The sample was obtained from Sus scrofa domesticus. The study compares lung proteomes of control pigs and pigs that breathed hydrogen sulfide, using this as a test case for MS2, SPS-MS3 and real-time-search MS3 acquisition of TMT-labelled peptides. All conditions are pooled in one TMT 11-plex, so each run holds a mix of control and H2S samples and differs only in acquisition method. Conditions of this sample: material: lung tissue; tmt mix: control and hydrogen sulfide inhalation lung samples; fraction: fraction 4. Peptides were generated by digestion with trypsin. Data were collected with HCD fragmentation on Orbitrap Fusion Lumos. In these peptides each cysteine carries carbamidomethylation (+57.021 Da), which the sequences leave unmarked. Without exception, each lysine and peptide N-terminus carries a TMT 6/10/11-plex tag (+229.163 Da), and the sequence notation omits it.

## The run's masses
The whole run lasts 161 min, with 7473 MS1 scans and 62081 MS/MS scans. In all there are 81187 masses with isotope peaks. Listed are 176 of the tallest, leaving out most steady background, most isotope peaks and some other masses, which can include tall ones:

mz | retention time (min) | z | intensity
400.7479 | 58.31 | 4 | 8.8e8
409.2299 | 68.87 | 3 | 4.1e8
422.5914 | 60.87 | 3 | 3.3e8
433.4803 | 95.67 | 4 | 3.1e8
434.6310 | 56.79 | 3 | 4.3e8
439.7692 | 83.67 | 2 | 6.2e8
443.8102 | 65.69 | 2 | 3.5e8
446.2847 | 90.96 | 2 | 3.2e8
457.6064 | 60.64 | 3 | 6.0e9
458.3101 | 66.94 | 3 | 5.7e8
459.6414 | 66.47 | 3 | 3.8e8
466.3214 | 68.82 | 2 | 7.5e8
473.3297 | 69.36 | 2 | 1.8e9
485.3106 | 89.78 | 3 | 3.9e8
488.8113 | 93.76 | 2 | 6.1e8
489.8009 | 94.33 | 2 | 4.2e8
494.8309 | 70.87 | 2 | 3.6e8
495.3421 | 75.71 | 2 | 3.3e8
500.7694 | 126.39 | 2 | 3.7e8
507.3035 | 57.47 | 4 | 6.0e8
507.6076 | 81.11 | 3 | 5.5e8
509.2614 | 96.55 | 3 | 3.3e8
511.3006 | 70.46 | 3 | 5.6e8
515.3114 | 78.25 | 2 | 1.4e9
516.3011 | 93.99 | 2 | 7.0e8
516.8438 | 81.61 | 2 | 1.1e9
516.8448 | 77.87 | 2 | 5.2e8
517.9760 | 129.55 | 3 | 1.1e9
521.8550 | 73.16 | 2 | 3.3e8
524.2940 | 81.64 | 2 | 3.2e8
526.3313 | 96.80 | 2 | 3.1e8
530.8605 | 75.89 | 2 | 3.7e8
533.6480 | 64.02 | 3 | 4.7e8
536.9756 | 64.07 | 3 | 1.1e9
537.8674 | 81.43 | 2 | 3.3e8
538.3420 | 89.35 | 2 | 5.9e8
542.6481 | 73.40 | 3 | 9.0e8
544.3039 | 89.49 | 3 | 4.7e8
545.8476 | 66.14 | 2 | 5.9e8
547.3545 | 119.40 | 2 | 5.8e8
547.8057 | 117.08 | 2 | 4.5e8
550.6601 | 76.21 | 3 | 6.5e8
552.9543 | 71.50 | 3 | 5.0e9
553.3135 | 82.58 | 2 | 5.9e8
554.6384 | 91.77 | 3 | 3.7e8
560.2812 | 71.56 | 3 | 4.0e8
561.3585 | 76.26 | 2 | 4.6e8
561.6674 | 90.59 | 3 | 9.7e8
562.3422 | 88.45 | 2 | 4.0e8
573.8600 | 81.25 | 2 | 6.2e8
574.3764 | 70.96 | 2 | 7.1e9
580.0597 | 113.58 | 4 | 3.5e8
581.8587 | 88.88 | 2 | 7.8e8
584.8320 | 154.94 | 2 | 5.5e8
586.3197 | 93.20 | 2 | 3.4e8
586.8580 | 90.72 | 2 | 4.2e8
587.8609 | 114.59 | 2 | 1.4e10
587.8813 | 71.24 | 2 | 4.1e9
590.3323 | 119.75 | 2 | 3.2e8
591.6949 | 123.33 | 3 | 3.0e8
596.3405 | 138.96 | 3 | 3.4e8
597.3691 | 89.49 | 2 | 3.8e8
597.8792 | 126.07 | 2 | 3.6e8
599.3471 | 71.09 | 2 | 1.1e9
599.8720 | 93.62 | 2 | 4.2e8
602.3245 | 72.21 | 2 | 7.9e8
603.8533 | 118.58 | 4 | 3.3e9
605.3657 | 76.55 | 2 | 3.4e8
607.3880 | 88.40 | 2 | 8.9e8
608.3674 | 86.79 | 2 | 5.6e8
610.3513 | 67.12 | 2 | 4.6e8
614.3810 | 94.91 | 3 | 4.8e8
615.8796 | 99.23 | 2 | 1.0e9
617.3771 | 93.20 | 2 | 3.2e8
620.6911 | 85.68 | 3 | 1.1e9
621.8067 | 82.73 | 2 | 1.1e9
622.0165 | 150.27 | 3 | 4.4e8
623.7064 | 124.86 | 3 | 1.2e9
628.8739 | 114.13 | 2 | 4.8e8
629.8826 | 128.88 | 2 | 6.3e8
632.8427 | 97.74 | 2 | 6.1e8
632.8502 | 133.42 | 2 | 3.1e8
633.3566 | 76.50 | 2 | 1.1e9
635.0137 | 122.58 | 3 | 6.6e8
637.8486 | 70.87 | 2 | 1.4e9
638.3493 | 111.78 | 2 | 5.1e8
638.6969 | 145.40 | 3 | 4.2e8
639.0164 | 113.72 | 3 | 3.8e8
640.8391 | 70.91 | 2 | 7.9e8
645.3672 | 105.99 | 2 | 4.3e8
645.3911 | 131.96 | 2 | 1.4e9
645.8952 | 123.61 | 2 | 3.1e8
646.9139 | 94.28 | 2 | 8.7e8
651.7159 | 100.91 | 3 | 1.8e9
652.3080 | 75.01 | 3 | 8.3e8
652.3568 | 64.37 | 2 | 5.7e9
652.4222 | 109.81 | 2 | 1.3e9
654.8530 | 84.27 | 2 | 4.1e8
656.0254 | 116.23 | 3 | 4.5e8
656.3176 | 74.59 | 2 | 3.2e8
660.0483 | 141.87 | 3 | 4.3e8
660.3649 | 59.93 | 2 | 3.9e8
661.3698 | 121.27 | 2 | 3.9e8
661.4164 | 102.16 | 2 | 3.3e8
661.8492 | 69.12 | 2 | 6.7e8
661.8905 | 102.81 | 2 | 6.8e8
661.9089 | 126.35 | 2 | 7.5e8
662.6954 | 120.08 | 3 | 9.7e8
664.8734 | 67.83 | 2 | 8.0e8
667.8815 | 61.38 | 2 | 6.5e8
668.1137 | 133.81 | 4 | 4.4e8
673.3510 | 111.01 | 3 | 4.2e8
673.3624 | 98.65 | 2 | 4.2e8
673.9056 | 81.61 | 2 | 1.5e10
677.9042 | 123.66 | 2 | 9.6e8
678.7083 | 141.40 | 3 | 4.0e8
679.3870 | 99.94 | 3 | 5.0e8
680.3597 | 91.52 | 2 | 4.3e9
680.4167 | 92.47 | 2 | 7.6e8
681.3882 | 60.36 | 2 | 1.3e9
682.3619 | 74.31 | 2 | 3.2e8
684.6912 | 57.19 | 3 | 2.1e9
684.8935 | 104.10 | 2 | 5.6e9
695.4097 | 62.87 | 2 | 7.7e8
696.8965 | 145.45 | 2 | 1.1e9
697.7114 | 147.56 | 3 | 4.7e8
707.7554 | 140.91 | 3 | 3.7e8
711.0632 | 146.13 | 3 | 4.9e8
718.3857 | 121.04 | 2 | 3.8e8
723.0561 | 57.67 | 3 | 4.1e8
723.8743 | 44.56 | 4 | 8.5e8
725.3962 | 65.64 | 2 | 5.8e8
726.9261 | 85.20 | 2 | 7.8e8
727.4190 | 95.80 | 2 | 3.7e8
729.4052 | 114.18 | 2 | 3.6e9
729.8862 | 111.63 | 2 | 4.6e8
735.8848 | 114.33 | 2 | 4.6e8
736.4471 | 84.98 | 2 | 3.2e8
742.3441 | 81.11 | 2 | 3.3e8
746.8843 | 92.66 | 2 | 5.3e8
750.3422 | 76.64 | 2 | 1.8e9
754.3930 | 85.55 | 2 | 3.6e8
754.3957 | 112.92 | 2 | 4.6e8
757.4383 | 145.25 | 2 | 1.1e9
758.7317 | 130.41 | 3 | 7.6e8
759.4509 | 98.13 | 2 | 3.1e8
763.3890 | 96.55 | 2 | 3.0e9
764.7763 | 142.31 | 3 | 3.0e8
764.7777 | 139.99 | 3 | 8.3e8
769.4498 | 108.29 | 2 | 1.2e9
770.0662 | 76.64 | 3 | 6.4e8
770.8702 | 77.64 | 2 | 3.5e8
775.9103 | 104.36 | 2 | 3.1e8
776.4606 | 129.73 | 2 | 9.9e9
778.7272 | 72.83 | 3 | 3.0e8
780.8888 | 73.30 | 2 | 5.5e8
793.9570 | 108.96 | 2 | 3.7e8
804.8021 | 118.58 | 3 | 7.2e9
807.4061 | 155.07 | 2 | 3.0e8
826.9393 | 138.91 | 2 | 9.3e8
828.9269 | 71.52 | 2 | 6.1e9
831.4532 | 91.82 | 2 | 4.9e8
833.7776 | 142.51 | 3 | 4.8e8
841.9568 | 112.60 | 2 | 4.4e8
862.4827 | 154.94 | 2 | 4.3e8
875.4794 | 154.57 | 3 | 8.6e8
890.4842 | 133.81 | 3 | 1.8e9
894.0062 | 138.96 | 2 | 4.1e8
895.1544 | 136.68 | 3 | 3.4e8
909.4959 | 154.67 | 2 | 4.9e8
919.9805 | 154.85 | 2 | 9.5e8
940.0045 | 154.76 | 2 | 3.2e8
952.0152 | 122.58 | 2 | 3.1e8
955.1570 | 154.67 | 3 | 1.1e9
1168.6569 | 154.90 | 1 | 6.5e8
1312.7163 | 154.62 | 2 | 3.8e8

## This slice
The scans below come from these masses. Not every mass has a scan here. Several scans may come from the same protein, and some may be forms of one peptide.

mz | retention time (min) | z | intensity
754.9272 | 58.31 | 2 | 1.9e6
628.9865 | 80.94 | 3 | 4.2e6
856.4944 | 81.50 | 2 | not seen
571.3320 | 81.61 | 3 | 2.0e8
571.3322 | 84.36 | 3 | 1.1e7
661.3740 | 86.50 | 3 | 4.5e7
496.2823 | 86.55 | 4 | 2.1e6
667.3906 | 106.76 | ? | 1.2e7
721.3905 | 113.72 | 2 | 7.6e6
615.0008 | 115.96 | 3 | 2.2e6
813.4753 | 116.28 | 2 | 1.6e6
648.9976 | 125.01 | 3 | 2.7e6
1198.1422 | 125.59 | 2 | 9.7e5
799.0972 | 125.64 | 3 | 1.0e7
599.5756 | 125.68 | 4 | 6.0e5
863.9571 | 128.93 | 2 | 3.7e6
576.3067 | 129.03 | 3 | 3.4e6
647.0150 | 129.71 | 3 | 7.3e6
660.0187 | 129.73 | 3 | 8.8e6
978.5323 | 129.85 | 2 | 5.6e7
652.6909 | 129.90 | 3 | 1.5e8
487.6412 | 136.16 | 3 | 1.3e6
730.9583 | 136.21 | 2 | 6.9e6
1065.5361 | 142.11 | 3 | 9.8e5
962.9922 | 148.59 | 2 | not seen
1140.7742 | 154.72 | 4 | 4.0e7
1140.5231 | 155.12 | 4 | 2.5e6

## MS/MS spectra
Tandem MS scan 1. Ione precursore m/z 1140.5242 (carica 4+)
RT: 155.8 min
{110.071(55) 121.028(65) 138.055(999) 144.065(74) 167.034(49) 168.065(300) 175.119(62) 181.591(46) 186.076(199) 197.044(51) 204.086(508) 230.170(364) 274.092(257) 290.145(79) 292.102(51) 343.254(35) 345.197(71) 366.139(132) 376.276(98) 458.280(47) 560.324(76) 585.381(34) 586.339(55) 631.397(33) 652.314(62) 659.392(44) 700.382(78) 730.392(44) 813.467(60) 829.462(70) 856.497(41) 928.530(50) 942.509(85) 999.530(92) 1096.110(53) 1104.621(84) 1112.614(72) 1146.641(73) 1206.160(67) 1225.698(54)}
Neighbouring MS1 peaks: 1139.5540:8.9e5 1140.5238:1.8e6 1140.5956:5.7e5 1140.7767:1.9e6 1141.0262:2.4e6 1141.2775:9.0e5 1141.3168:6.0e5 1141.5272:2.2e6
Labelled peaks:
ion	m/z
y1 +K	376.276
b1 +D	345.197
b2 +L	458.280
b3 +Q	586.339
b4 +N	700.382
b5 +L	813.467
b6 +E	942.509
b7 +G	999.530
b8 +I	1112.614
b9 +L	1225.698
y5-NH3	829.462
oxonium HexNAc fragment	138.055
oxonium HexNAc fragment	144.065
oxonium HexNAc-2H2O	168.065
oxonium HexNAc-H2O	186.076
oxonium HexNAc	204.086
oxonium HexHexNAc	366.139
Y0++	1104.621
Y1++	1206.160
imm. H	110.071
intact tag	230.170
Interpretation: DLQNLEGILHQVENK plus an N-glycan near 2351 Da; its composition is open [90%]
Source protein: Fibrinogen gamma chain (FGG, A0A8D1JIK3)

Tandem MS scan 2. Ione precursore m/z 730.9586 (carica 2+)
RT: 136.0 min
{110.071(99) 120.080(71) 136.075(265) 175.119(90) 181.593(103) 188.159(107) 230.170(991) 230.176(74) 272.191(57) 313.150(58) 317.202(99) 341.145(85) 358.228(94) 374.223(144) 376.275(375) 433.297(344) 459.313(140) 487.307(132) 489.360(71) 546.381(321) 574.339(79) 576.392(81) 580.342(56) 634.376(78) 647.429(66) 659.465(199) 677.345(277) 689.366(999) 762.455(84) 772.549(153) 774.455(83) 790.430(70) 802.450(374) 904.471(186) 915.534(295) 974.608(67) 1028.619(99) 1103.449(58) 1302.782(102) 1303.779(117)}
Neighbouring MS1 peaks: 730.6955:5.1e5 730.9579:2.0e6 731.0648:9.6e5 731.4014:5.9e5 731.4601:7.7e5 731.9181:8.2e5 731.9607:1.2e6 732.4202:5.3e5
Labelled peaks:
ion	m/z
y1 +K	376.275
y2 +G	433.297
y3 +L	546.381
y4 +I	659.465
y5 +I	772.549
y7 +SD	974.608
b1 +S	317.202
b2 +G	374.223
b3 +L	487.307
b4 +S	574.339
b5 +D	689.366
b6 +I	802.450
b7 +I	915.534
b8 +L	1028.619
a3	459.313
a6	774.455
intact tag	230.170
Interpretation: SGLSDIILGK [99%]
Source protein: Epidermal growth factor receptor substrate 15-like 1 (EPS15L1, A0A8D2BXA4)
Probable co-eluting peptide: QGFDLNAPGGEIDASLK [z=3] - y2 489.360, y3 576.392, y4 647.429, b4 677.345, y5 762.455, b5 790.430, b6 904.471

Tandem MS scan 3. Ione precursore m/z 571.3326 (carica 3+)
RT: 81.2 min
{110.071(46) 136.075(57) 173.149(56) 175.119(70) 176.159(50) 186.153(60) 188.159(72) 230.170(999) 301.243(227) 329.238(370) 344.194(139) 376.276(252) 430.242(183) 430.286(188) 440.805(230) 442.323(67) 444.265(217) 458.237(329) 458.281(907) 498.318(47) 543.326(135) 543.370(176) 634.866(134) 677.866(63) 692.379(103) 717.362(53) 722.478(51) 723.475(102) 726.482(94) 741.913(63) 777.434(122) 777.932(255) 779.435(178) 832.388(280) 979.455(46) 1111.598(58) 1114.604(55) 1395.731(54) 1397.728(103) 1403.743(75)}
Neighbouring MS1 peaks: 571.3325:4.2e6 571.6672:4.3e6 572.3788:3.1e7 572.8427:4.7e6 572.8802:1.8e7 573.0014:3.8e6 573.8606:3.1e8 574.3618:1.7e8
Labelled peaks:
ion	m/z
y1 +K	376.276
y3++ +FK	440.805
y4++ +D	498.318
y7++ +GSE	634.866
y8++ +D	692.379
b1 +V	329.238
b2 +D	444.265
b5 +GSE	717.362
b6 +D	832.388
b7 +F	979.455
a1	301.243
intact tag	230.170
Interpretation: VDGSEDFKK [99%]
Source protein: Fibrinogen gamma chain (FGG, A0A8D1JIK3)

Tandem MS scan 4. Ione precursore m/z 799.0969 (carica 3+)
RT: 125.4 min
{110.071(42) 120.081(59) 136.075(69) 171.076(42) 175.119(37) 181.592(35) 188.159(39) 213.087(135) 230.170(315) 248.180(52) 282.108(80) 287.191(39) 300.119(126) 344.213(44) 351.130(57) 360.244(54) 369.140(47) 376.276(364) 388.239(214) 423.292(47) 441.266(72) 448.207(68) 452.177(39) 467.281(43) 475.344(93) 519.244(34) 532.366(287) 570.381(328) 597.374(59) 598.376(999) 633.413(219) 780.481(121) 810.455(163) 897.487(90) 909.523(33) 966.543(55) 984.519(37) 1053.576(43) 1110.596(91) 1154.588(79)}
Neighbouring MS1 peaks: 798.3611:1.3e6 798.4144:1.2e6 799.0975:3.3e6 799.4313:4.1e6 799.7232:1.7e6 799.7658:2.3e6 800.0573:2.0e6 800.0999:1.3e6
Labelled peaks:
ion	m/z
y1 +K	376.276
y2 +V	475.344
y3 +G	532.366
y4 +T	633.413
y5 +F	780.481
y6 +E	909.523
y7 +G	966.543
y8 +S	1053.576
y9 +G	1110.596
b1 +G	287.191
b2 +T	388.239
b4 +PI	598.376
b6 +PD	810.455
b7 +S	897.487
b8 +S	984.519
b3-H2O	467.281
b10-H2O	1154.588
a2	360.244
a4	570.381
PD internal	213.087
PDS-H2O internal	282.108
PDS internal	300.119
imm. F	120.081
intact tag	230.170
Interpretation: GTPIPDSSTSLGSGEFTGVK [99%]
Source protein: Epidermal growth factor receptor substrate 15-like 1 (EPS15L1, A0A8D2BXA4)

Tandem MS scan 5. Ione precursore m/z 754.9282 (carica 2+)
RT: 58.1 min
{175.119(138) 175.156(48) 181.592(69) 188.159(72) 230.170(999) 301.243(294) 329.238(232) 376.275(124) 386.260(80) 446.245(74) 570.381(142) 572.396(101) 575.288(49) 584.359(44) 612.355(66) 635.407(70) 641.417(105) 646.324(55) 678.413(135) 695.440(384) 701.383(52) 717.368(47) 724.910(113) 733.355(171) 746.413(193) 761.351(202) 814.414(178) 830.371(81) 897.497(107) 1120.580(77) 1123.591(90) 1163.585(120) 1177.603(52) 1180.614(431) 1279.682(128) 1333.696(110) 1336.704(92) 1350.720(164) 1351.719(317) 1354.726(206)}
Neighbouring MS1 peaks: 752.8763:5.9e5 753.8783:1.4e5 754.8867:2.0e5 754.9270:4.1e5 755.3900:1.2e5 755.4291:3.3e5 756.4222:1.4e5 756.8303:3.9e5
Labelled peaks:
ion	m/z
y1 +R	175.119
y3 +KY	695.440
y5 +SD	897.497
y7 +PE	1123.591
y8 +G	1180.614
b1 +V	329.238
b2 +G	386.260
b4 +PE	612.355
b6 +SD	814.414
y3-NH3	678.413
y8-NH3	1163.585
a1	301.243
a4	584.359
p-NH3++	746.413
intact tag	230.170
Interpretation: VGPESDKYR [99%]
Source protein: Fibrinogen gamma chain (FGG, A0A8D1JIK3)

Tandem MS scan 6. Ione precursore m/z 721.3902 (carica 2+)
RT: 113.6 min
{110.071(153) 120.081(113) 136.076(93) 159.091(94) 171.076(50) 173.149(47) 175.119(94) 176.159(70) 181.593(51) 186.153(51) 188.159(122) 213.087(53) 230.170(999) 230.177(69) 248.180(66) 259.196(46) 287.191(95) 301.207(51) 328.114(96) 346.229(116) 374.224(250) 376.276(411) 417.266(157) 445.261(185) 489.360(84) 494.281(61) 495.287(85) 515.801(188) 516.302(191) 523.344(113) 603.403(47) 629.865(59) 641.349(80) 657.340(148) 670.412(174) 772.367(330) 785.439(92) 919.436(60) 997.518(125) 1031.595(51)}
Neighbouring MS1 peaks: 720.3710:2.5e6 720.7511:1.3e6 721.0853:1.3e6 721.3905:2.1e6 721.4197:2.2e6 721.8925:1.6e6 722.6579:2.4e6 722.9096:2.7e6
Labelled peaks:
ion	m/z
y1 +K	376.276
y2 +F	523.344
y3 +F	670.412
y4 +D	785.439
y6 +PD	997.518
b1 +G	287.191
b2 +S	374.224
b3 +A	445.261
b5 +PD	657.340
b6 +D	772.367
b7 +F	919.436
a1	259.196
a2	346.229
a3	417.266
PD internal	213.087
PDD internal	328.114
imm. F	120.081
intact tag	230.170
Interpretation: GSAPDDFFK [99%]
Source protein: Epidermal growth factor receptor substrate 15-like 1 (EPS15L1, A0A8D2BXA4)

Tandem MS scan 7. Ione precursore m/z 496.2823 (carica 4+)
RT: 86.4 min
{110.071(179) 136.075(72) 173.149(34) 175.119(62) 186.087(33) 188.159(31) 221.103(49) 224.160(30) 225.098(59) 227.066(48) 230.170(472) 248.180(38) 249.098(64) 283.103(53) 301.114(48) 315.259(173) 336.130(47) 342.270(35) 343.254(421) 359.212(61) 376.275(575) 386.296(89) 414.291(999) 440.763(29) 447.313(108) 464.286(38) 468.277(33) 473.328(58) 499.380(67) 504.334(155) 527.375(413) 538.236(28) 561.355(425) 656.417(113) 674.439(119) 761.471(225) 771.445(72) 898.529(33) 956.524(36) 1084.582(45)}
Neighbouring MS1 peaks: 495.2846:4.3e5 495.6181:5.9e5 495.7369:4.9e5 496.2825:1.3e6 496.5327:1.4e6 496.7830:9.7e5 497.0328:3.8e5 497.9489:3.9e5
Labelled peaks:
ion	m/z
y1 +K	376.275
y2 +A	447.313
y2++	224.160
y3 +G	504.334
y4 +G	561.355
y5 +L	674.439
y6 +S	761.471
y7 +H	898.529
b1 +I	343.254
b2 +A	414.291
b3 +I	527.375
b4 +E	656.417
b5 +D	771.445
b7 +GQ	956.524
b8 +Q	1084.582
y7-H2O++	440.763
a1	315.259
a2	386.296
a3	499.380
GQ internal	186.087
HS internal	225.098
DGQ internal	301.114
imm. H	110.071
intact tag	230.170
Interpretation: IAIEDGQQHSLGGAK [99%]
Source protein: Fibrinogen gamma chain (FGG, A0A8D1JIK3)

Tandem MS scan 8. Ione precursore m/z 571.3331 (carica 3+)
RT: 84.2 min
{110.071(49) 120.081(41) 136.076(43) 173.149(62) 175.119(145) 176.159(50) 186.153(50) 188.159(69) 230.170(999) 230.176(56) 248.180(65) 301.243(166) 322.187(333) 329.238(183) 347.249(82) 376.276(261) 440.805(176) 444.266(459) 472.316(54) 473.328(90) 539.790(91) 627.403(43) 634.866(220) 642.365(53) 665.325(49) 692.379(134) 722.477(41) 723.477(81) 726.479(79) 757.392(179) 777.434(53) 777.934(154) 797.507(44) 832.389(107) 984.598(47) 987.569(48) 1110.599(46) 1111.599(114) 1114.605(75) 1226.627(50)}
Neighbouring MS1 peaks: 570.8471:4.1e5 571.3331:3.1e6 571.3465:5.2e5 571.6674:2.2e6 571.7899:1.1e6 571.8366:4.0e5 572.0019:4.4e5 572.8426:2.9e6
The same precursor as scan 3, but 3 min later. The peaks in common include scan 3's b1, b2, b6, y1, y3++, y7++ and y8++.
Labelled peaks:
ion	m/z
y1 +K	376.276
y3++ +FK	440.805
y7++	634.866
y8++ +D	692.379
b1 +V	329.238
b2 +D	444.266
b6	832.389
a1	301.243
imm. F	120.081
intact tag	230.170
Interpretation: VDGSEDFKK [99%]
Source protein: Fibrinogen gamma chain (FGG, A0A8D1JIK3)

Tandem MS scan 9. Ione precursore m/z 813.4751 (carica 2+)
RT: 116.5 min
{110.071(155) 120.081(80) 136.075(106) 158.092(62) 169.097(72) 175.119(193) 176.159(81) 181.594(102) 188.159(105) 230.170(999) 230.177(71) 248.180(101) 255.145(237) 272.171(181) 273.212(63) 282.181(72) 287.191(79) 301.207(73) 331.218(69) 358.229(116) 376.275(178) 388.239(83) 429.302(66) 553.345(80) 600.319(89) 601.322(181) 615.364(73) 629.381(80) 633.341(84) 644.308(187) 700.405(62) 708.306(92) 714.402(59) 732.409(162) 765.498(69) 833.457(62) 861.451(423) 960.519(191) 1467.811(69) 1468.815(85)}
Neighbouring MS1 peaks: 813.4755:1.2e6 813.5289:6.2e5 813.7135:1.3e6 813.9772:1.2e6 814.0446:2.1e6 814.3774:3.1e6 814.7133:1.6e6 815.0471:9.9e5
Labelled peaks:
ion	m/z
y1 +R	175.119
y2 +P	272.171
y5 +PAL	553.345
y7 +VI	765.498
b1 +T	331.218
b2 +G	388.239
b5 +GST	633.341
b6 +V	732.409
b7 +E	861.451
b8 +V	960.519
y1-NH3	158.092
y2-NH3	255.145
b6-H2O	714.402
a7	833.457
IPA internal	282.181
intact tag	230.170
Interpretation: TGGSTVEVIPALPR [99%]
Source protein: Trafficking protein particle complex 9 (A0A8D1BAL6)

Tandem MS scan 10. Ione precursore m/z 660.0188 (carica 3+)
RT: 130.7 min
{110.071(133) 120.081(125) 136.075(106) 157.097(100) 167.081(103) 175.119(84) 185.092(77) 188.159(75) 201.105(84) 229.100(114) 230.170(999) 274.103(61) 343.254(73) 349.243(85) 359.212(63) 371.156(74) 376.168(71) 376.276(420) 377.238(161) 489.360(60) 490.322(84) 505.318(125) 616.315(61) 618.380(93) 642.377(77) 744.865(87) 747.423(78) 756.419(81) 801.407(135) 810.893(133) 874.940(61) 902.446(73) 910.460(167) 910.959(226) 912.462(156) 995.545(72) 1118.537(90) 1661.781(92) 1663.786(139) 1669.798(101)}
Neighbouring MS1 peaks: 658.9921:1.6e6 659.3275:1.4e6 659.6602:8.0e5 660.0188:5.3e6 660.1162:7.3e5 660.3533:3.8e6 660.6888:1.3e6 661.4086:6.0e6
Labelled peaks: -
Interpretation: unassigned

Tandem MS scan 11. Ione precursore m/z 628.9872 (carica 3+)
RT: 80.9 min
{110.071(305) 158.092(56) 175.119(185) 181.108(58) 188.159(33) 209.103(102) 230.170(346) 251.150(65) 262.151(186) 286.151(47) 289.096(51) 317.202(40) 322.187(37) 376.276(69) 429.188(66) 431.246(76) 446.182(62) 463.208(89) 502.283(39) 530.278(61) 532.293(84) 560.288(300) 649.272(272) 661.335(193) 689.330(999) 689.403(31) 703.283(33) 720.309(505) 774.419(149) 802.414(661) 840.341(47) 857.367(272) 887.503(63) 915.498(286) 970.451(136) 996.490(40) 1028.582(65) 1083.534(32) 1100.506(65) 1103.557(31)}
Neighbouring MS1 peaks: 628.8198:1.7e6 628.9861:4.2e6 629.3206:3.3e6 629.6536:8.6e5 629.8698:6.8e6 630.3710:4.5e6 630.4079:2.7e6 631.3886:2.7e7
Labelled peaks:
ion	m/z
y1 +R	175.119
y3 +CQ	463.208
y5 +GE	649.272
y6 +A	720.309
y7 +H	857.367
y7++	429.188
y8 +L	970.451
y9 +I	1083.534
b1 +S	317.202
b2 +N	431.246
b3 +E	560.288
b4 +E	689.330
b5 +L	802.414
b6 +I	915.498
b7 +L	1028.582
y1-NH3	158.092
y2-NH3	286.151
y3-NH3	446.182
y6-NH3	703.283
y7-NH3	840.341
a3	532.293
a4	661.335
a5	774.419
a6	887.503
HA-CO internal	181.108
HA internal	209.103
LH internal	251.150
CQ internal	289.096
LHA internal	322.187
imm. H	110.071
intact tag	230.170
Interpretation: SNEELILHAGECQR [99%]
Source protein: Trafficking protein particle complex 9 (A0A8D1BAL6)

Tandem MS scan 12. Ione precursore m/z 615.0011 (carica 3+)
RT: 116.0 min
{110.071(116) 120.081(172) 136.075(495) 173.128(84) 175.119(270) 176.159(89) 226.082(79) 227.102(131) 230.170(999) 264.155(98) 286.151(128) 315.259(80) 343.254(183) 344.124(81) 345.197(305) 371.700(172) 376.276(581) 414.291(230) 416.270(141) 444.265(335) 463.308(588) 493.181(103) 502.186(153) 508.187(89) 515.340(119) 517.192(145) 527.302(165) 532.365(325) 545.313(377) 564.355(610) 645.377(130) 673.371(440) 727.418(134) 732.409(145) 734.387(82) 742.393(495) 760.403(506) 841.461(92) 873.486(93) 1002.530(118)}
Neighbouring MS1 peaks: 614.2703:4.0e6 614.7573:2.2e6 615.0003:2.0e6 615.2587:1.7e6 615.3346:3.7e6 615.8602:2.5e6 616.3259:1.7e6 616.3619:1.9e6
Labelled peaks:
ion	m/z
y1 +K	376.276
y2 +S	463.308
y3 +T	564.355
y4 +Y	727.418
y5 +N	841.461
b1 +D	345.197
b2 +V	444.265
b3 +T	545.313
b4 +Q	673.371
b5 +S	760.403
b6 +L	873.486
b7 +E	1002.530
b3-H2O	527.302
b5-H2O	742.393
a2	416.270
a4	645.377
a5	732.409
imm. Y	136.075
intact tag	230.170
Interpretation: DVTQSLENYTSK [99%]
Source protein: Trafficking protein particle complex 9 (A0A8D1BAL6)

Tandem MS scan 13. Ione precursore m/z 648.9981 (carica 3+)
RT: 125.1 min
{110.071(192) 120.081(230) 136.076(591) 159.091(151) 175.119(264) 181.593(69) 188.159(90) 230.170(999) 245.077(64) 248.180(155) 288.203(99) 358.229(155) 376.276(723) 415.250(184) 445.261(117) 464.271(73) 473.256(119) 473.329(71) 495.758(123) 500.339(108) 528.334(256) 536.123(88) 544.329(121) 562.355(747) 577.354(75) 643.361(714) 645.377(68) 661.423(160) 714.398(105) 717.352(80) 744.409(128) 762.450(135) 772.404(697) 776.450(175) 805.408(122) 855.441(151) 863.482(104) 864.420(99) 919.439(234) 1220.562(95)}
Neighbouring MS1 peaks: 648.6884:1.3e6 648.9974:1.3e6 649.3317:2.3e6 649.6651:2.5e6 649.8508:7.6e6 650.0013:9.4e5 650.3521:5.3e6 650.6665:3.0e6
Labelled peaks:
ion	m/z
y1 +K	376.276
y2 +W	562.355
y3 +V	661.423
y4 +D	776.450
y5 +S	863.482
b1 +Q	358.229
b2 +G	415.250
b3 +L	528.334
b4 +D	643.361
b5 +E	772.404
b6 +M[+15.9949]	919.439
b6-CH4SO	855.441
b9-CH4SO	1220.562
a3	500.339
a5	744.409
DE internal	245.077
imm. Y	136.076
imm. W	159.091
intact tag	230.170
Interpretation: QGLDEM[+15.9949]YSDVWK [99%]
Source protein: RUN and FYVE domain-containing protein 1 (RUFY1, A0A8D0PS39)

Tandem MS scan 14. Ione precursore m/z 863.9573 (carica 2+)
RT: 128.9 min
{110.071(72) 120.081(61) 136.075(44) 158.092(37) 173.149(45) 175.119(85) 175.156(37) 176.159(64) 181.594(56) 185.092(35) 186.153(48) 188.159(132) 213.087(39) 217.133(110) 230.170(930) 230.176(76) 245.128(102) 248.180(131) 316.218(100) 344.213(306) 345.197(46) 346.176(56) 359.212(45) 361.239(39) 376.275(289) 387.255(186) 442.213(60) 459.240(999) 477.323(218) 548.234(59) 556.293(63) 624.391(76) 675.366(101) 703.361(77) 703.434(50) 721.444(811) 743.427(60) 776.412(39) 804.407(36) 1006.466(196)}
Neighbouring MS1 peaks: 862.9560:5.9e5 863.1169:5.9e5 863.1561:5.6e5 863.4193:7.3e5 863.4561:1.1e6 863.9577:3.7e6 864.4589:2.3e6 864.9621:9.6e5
Labelled peaks:
ion	m/z
y1 +K	376.275
y2 +T	477.323
y3 +F	624.391
y4 +P	721.444
b1 +N	344.213
b2 +D	459.240
b3 +P	556.293
b4 +F	703.361
b5 +T	804.407
b7 +SD	1006.466
y4-H2O	703.434
b2-NH3	442.213
a1	316.218
a4	675.366
a5	776.412
DP-CO internal	185.092
DP internal	213.087
PF-CO internal	217.133
PF internal	245.128
PFT internal	346.176
PFTSD internal	548.234
imm. F	120.081
intact tag	230.170
Interpretation: NDPFTSDPFTK [99%]
Source protein: Epidermal growth factor receptor substrate 15-like 1 (EPS15L1, A0A8D2BXA4)

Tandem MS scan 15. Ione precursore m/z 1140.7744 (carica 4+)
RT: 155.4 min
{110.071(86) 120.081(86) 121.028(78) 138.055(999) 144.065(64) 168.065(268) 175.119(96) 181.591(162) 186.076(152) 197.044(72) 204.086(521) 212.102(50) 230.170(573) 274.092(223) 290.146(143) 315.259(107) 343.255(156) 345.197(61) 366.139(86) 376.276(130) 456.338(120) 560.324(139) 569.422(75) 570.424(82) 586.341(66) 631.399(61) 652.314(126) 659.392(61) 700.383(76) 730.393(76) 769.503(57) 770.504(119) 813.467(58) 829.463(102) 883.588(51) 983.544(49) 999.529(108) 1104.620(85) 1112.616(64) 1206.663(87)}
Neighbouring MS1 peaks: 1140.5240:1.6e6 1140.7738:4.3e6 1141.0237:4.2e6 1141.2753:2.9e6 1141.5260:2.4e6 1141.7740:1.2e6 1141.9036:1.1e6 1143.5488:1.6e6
Labelled peaks: -
Interpretation: no peptide assigned

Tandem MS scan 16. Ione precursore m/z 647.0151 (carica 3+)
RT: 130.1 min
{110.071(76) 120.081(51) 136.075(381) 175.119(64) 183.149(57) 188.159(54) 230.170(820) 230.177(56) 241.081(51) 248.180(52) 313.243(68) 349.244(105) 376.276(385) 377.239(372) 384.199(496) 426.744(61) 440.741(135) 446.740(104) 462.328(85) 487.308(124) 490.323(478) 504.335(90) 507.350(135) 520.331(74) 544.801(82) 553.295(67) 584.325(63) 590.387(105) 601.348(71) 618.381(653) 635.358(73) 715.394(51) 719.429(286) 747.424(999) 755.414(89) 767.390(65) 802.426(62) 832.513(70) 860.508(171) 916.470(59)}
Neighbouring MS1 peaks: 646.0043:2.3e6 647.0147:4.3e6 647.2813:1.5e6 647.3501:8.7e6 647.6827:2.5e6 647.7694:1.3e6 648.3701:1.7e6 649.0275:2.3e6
Labelled peaks:
ion	m/z
y1 +K	376.276
y2 +Q	504.335
y3 +N[-17.0265]	601.348
y4 +N	715.394
y5 +S	802.426
y6 +N	916.470
b1 +F	377.239
b2 +L	490.323
b3 +Q	618.381
b4 +E	747.424
b5 +I	860.508
y2-NH3	487.308
y3-NH3	584.325
a1	349.244
a2	462.328
a3	590.387
a4	719.429
a5	832.513
imm. F	120.081
imm. Y	136.075
intact tag	230.170
Interpretation: FLQEIYNSNN[-17.0265]QK [70%]
Source protein: Fibrinogen gamma chain (FGG, A0A8D1JIK3), if the peptide is right

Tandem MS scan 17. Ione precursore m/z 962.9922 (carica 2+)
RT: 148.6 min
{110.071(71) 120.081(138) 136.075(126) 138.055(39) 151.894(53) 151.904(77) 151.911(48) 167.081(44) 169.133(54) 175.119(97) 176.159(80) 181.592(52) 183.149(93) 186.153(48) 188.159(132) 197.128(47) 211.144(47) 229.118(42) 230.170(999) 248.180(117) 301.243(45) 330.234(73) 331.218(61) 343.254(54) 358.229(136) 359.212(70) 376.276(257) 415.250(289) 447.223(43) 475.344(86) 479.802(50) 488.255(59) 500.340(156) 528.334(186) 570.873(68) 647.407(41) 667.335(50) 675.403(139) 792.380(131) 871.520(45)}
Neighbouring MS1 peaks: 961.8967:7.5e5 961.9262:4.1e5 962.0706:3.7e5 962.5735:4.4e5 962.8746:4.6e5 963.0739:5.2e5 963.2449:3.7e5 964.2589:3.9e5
Labelled peaks: -
Interpretation: no reliable match

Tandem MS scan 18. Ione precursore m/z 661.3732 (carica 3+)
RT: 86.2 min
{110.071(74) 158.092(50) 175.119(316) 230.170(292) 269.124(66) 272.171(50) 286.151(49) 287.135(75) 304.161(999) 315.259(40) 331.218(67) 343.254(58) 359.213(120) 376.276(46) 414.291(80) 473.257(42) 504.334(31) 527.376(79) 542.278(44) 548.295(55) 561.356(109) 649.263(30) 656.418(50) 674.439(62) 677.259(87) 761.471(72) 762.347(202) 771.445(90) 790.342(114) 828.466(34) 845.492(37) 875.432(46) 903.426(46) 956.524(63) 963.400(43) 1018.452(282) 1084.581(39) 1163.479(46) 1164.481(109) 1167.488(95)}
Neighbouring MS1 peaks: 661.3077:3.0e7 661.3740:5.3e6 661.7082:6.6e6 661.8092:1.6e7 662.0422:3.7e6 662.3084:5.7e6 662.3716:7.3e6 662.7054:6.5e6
The same neutral mass as scan 7, in a different charge state and at about the same time. Recurring here: that scan's b5, b7, b8, y1, y3, y4, y5 and y6.
Labelled peaks:
ion	m/z
y1 +K	376.276
y3 +GA	504.334
y4 +G	561.356
y5 +L	674.439
y6 +S	761.471
b1 +I	343.254
b2 +A	414.291
b3 +I	527.376
b4 +E	656.418
b5 +D	771.445
b6 +G	828.466
b7 +Q	956.524
b8 +Q	1084.581
a1	315.259
imm. H	110.071
intact tag	230.170
Interpretation: IAIEDGQQHSLGGAK [99%]
Source protein: Fibrinogen gamma chain (FGG, A0A8D1JIK3)

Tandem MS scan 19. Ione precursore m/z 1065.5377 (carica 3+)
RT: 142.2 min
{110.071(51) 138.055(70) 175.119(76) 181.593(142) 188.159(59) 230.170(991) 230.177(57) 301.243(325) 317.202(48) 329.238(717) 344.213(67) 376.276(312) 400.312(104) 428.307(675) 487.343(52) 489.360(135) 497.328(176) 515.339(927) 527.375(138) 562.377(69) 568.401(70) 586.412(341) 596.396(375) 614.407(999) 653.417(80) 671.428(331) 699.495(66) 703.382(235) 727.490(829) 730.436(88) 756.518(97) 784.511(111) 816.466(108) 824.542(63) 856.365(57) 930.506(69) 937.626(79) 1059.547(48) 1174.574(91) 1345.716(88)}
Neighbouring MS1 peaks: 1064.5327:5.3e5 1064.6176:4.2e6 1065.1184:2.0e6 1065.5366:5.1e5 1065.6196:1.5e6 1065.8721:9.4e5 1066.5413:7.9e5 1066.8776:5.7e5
Labelled peaks:
ion	m/z
y1 +K	376.276
y3 +SV	562.377
b1 +S	317.202
b5	703.382
b6 +I	816.466
b7 +N	930.506
b8 +E	1059.547
b9 +D	1174.574
intact tag	230.170
Interpretation: SVGTEINEDAEGAAASELESSNLESVK [90%]
Source protein: Ras association domain-containing protein 9 (RASSF9, A0A8D0N874)
Probable co-eluting peptide: VVVSGLPPSGSWQDLK [z=2] - b2 428.307, y2 489.360, b3 527.375, b4 614.407, b5 671.428, b6 784.511

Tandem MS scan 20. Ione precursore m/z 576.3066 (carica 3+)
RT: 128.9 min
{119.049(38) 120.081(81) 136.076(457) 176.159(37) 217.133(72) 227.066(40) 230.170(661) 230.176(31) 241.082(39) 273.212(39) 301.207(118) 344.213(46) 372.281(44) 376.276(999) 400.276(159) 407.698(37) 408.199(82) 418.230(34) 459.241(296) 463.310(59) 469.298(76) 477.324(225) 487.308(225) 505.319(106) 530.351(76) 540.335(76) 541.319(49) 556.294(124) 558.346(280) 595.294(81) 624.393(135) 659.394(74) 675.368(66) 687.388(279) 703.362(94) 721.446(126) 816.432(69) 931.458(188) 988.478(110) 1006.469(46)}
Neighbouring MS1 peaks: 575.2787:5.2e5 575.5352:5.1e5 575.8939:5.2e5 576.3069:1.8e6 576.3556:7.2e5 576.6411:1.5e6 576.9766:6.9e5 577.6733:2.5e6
Same neutral mass as scan 14, in a different charge state and at about the same time. The peaks in common include scan 14's b2, b3, b4, b7, y1, y2, y3 and y4.
Labelled peaks:
ion	m/z
y1 +K	376.276
y2 +T	477.324
y3 +F	624.393
y4 +P	721.446
b1 +N	344.213
b2 +D	459.241
b3 +P	556.294
b4 +F	703.362
b7 +TSD	1006.469
a4	675.368
imm. F	120.081
intact tag	230.170
Interpretation: NDPFTSDPFTK [99%]
Source protein: Epidermal growth factor receptor substrate 15-like 1 (EPS15L1, A0A8D2BXA4)

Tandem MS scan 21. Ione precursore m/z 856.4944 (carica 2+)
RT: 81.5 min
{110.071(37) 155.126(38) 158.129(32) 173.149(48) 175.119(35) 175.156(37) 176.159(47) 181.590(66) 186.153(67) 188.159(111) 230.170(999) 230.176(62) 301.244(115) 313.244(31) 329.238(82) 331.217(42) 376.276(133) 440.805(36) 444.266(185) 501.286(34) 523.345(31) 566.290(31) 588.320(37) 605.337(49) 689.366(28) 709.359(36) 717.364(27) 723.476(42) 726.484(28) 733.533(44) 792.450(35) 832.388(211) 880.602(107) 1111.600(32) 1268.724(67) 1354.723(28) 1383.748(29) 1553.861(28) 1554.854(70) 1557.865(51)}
The same neutral mass as scan 3, at another charge and at about the same time. The peaks in common include scan 3's b1, b2, b5, b6 and y1.
Labelled peaks:
ion	m/z
y1 +K	376.276
y2 +K	733.533
y3 +F	880.602
y7	1268.724
y8 +D	1383.748
b1 +V	329.238
b2 +D	444.266
b3 +G	501.286
b4 +S	588.320
b5 +E	717.364
b6 +D	832.388
a1	301.244
a5	689.366
intact tag	230.170
Interpretation: VDGSEDFKK [99%]
Source protein: Fibrinogen gamma chain (FGG, A0A8D1JIK3)

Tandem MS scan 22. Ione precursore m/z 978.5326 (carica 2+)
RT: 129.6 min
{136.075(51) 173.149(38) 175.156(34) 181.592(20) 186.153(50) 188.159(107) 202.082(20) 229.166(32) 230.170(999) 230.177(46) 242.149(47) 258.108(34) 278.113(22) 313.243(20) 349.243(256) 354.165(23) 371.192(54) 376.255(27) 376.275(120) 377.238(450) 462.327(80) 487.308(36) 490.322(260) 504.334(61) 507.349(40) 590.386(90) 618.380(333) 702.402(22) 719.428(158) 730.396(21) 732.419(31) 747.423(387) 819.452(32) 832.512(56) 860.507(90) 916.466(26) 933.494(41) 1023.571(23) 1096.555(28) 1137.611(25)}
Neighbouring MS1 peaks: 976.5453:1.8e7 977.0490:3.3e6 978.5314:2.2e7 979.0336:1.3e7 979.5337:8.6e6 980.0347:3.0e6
Labelled peaks:
ion	m/z
y1 +K	376.275
y2 +Q	504.334
y4 +NN	732.419
y5 +S	819.452
y6 +N	933.494
y7 +Y	1096.555
b1 +F	377.238
b2 +L	490.322
b3 +Q	618.380
b4 +E	747.423
b5 +I	860.507
b6 +Y	1023.571
b7 +N	1137.611
y2-NH3	487.308
y6-NH3	916.466
b4-NH3	730.396
a1	349.243
a2	462.327
a3	590.386
a4	719.428
a5	832.512
NS internal	202.082
LQ internal	242.149
QE internal	258.108
YN internal	278.113
LQE internal	371.192
imm. Y	136.075
intact tag	230.170
Interpretation: FLQEIYNSNNQK [99%]
Source protein: Fibrinogen gamma chain (FGG, A0A8D1JIK3)

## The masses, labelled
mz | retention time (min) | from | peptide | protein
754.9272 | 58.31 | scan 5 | VGPESDKYR | FGG
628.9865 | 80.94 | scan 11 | SNEELILHAGECQR | Trafficking protein particle complex 9 (A0A8D1BAL6)
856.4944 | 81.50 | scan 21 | VDGSEDFKK | FGG
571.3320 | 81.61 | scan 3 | VDGSEDFKK | FGG
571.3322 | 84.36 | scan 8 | VDGSEDFKK | FGG
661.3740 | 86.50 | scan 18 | IAIEDGQQHSLGGAK | FGG
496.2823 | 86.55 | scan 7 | IAIEDGQQHSLGGAK | FGG
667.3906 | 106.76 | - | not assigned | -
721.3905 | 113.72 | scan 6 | GSAPDDFFK | EPS15L1
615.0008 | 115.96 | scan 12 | DVTQSLENYTSK | Trafficking protein particle complex 9 (A0A8D1BAL6)
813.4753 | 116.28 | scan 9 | TGGSTVEVIPALPR | Trafficking protein particle complex 9 (A0A8D1BAL6)
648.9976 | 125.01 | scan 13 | QGLDEM[+15.9949]YSDVWK | RUFY1
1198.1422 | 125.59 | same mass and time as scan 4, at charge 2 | GTPIPDSSTSLGSGEFTGVK | EPS15L1
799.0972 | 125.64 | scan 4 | GTPIPDSSTSLGSGEFTGVK | EPS15L1
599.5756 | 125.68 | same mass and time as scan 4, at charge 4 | GTPIPDSSTSLGSGEFTGVK | EPS15L1
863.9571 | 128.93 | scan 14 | NDPFTSDPFTK | EPS15L1
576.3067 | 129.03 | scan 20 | NDPFTSDPFTK | EPS15L1
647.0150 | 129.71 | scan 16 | FLQEIYNSNN[-17.0265]QK (uncertain) | FGG, if the peptide is right
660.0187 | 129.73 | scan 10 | not assigned | -
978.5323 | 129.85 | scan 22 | FLQEIYNSNNQK | FGG
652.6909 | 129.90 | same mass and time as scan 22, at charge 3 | FLQEIYNSNNQK | FGG
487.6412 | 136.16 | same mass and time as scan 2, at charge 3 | SGLSDIILGK | EPS15L1
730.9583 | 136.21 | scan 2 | SGLSDIILGK | EPS15L1
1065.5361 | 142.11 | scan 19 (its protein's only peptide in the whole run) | SVGTEINEDAEGAAASELESSNLESVK | RASSF9 (rests on one peptide)
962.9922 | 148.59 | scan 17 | not assigned | -
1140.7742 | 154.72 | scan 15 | not assigned | -
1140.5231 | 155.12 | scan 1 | DLQNLEGILHQVENK carrying about 2351 Da of N-glycan of unsettled composition | FGG

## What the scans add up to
- Scans 1, 3, 5, 7, 8, 18, 21 and 22: 5 peptides of Fibrinogen gamma chain (FGG, A0A8D1JIK3). These scans cover residues 66-80, 136-147, 225-233, 294-302 and 419-433 of its 454 residues. Scan 16 may belong here too.
- Scans 2, 4, 6, 14 and 20: 4 peptides of Epidermal growth factor receptor substrate 15-like 1 (EPS15L1, A0A8D2BXA4). These scans cover residues 64-73, 383-402, 689-697 and 702-712 of its 978 residues.
- Scans 9, 11 and 12: 3 peptides of Trafficking protein particle complex 9 (A0A8D1BAL6). These scans cover residues 493-504, 674-687 and 915-928 of its 1174 residues.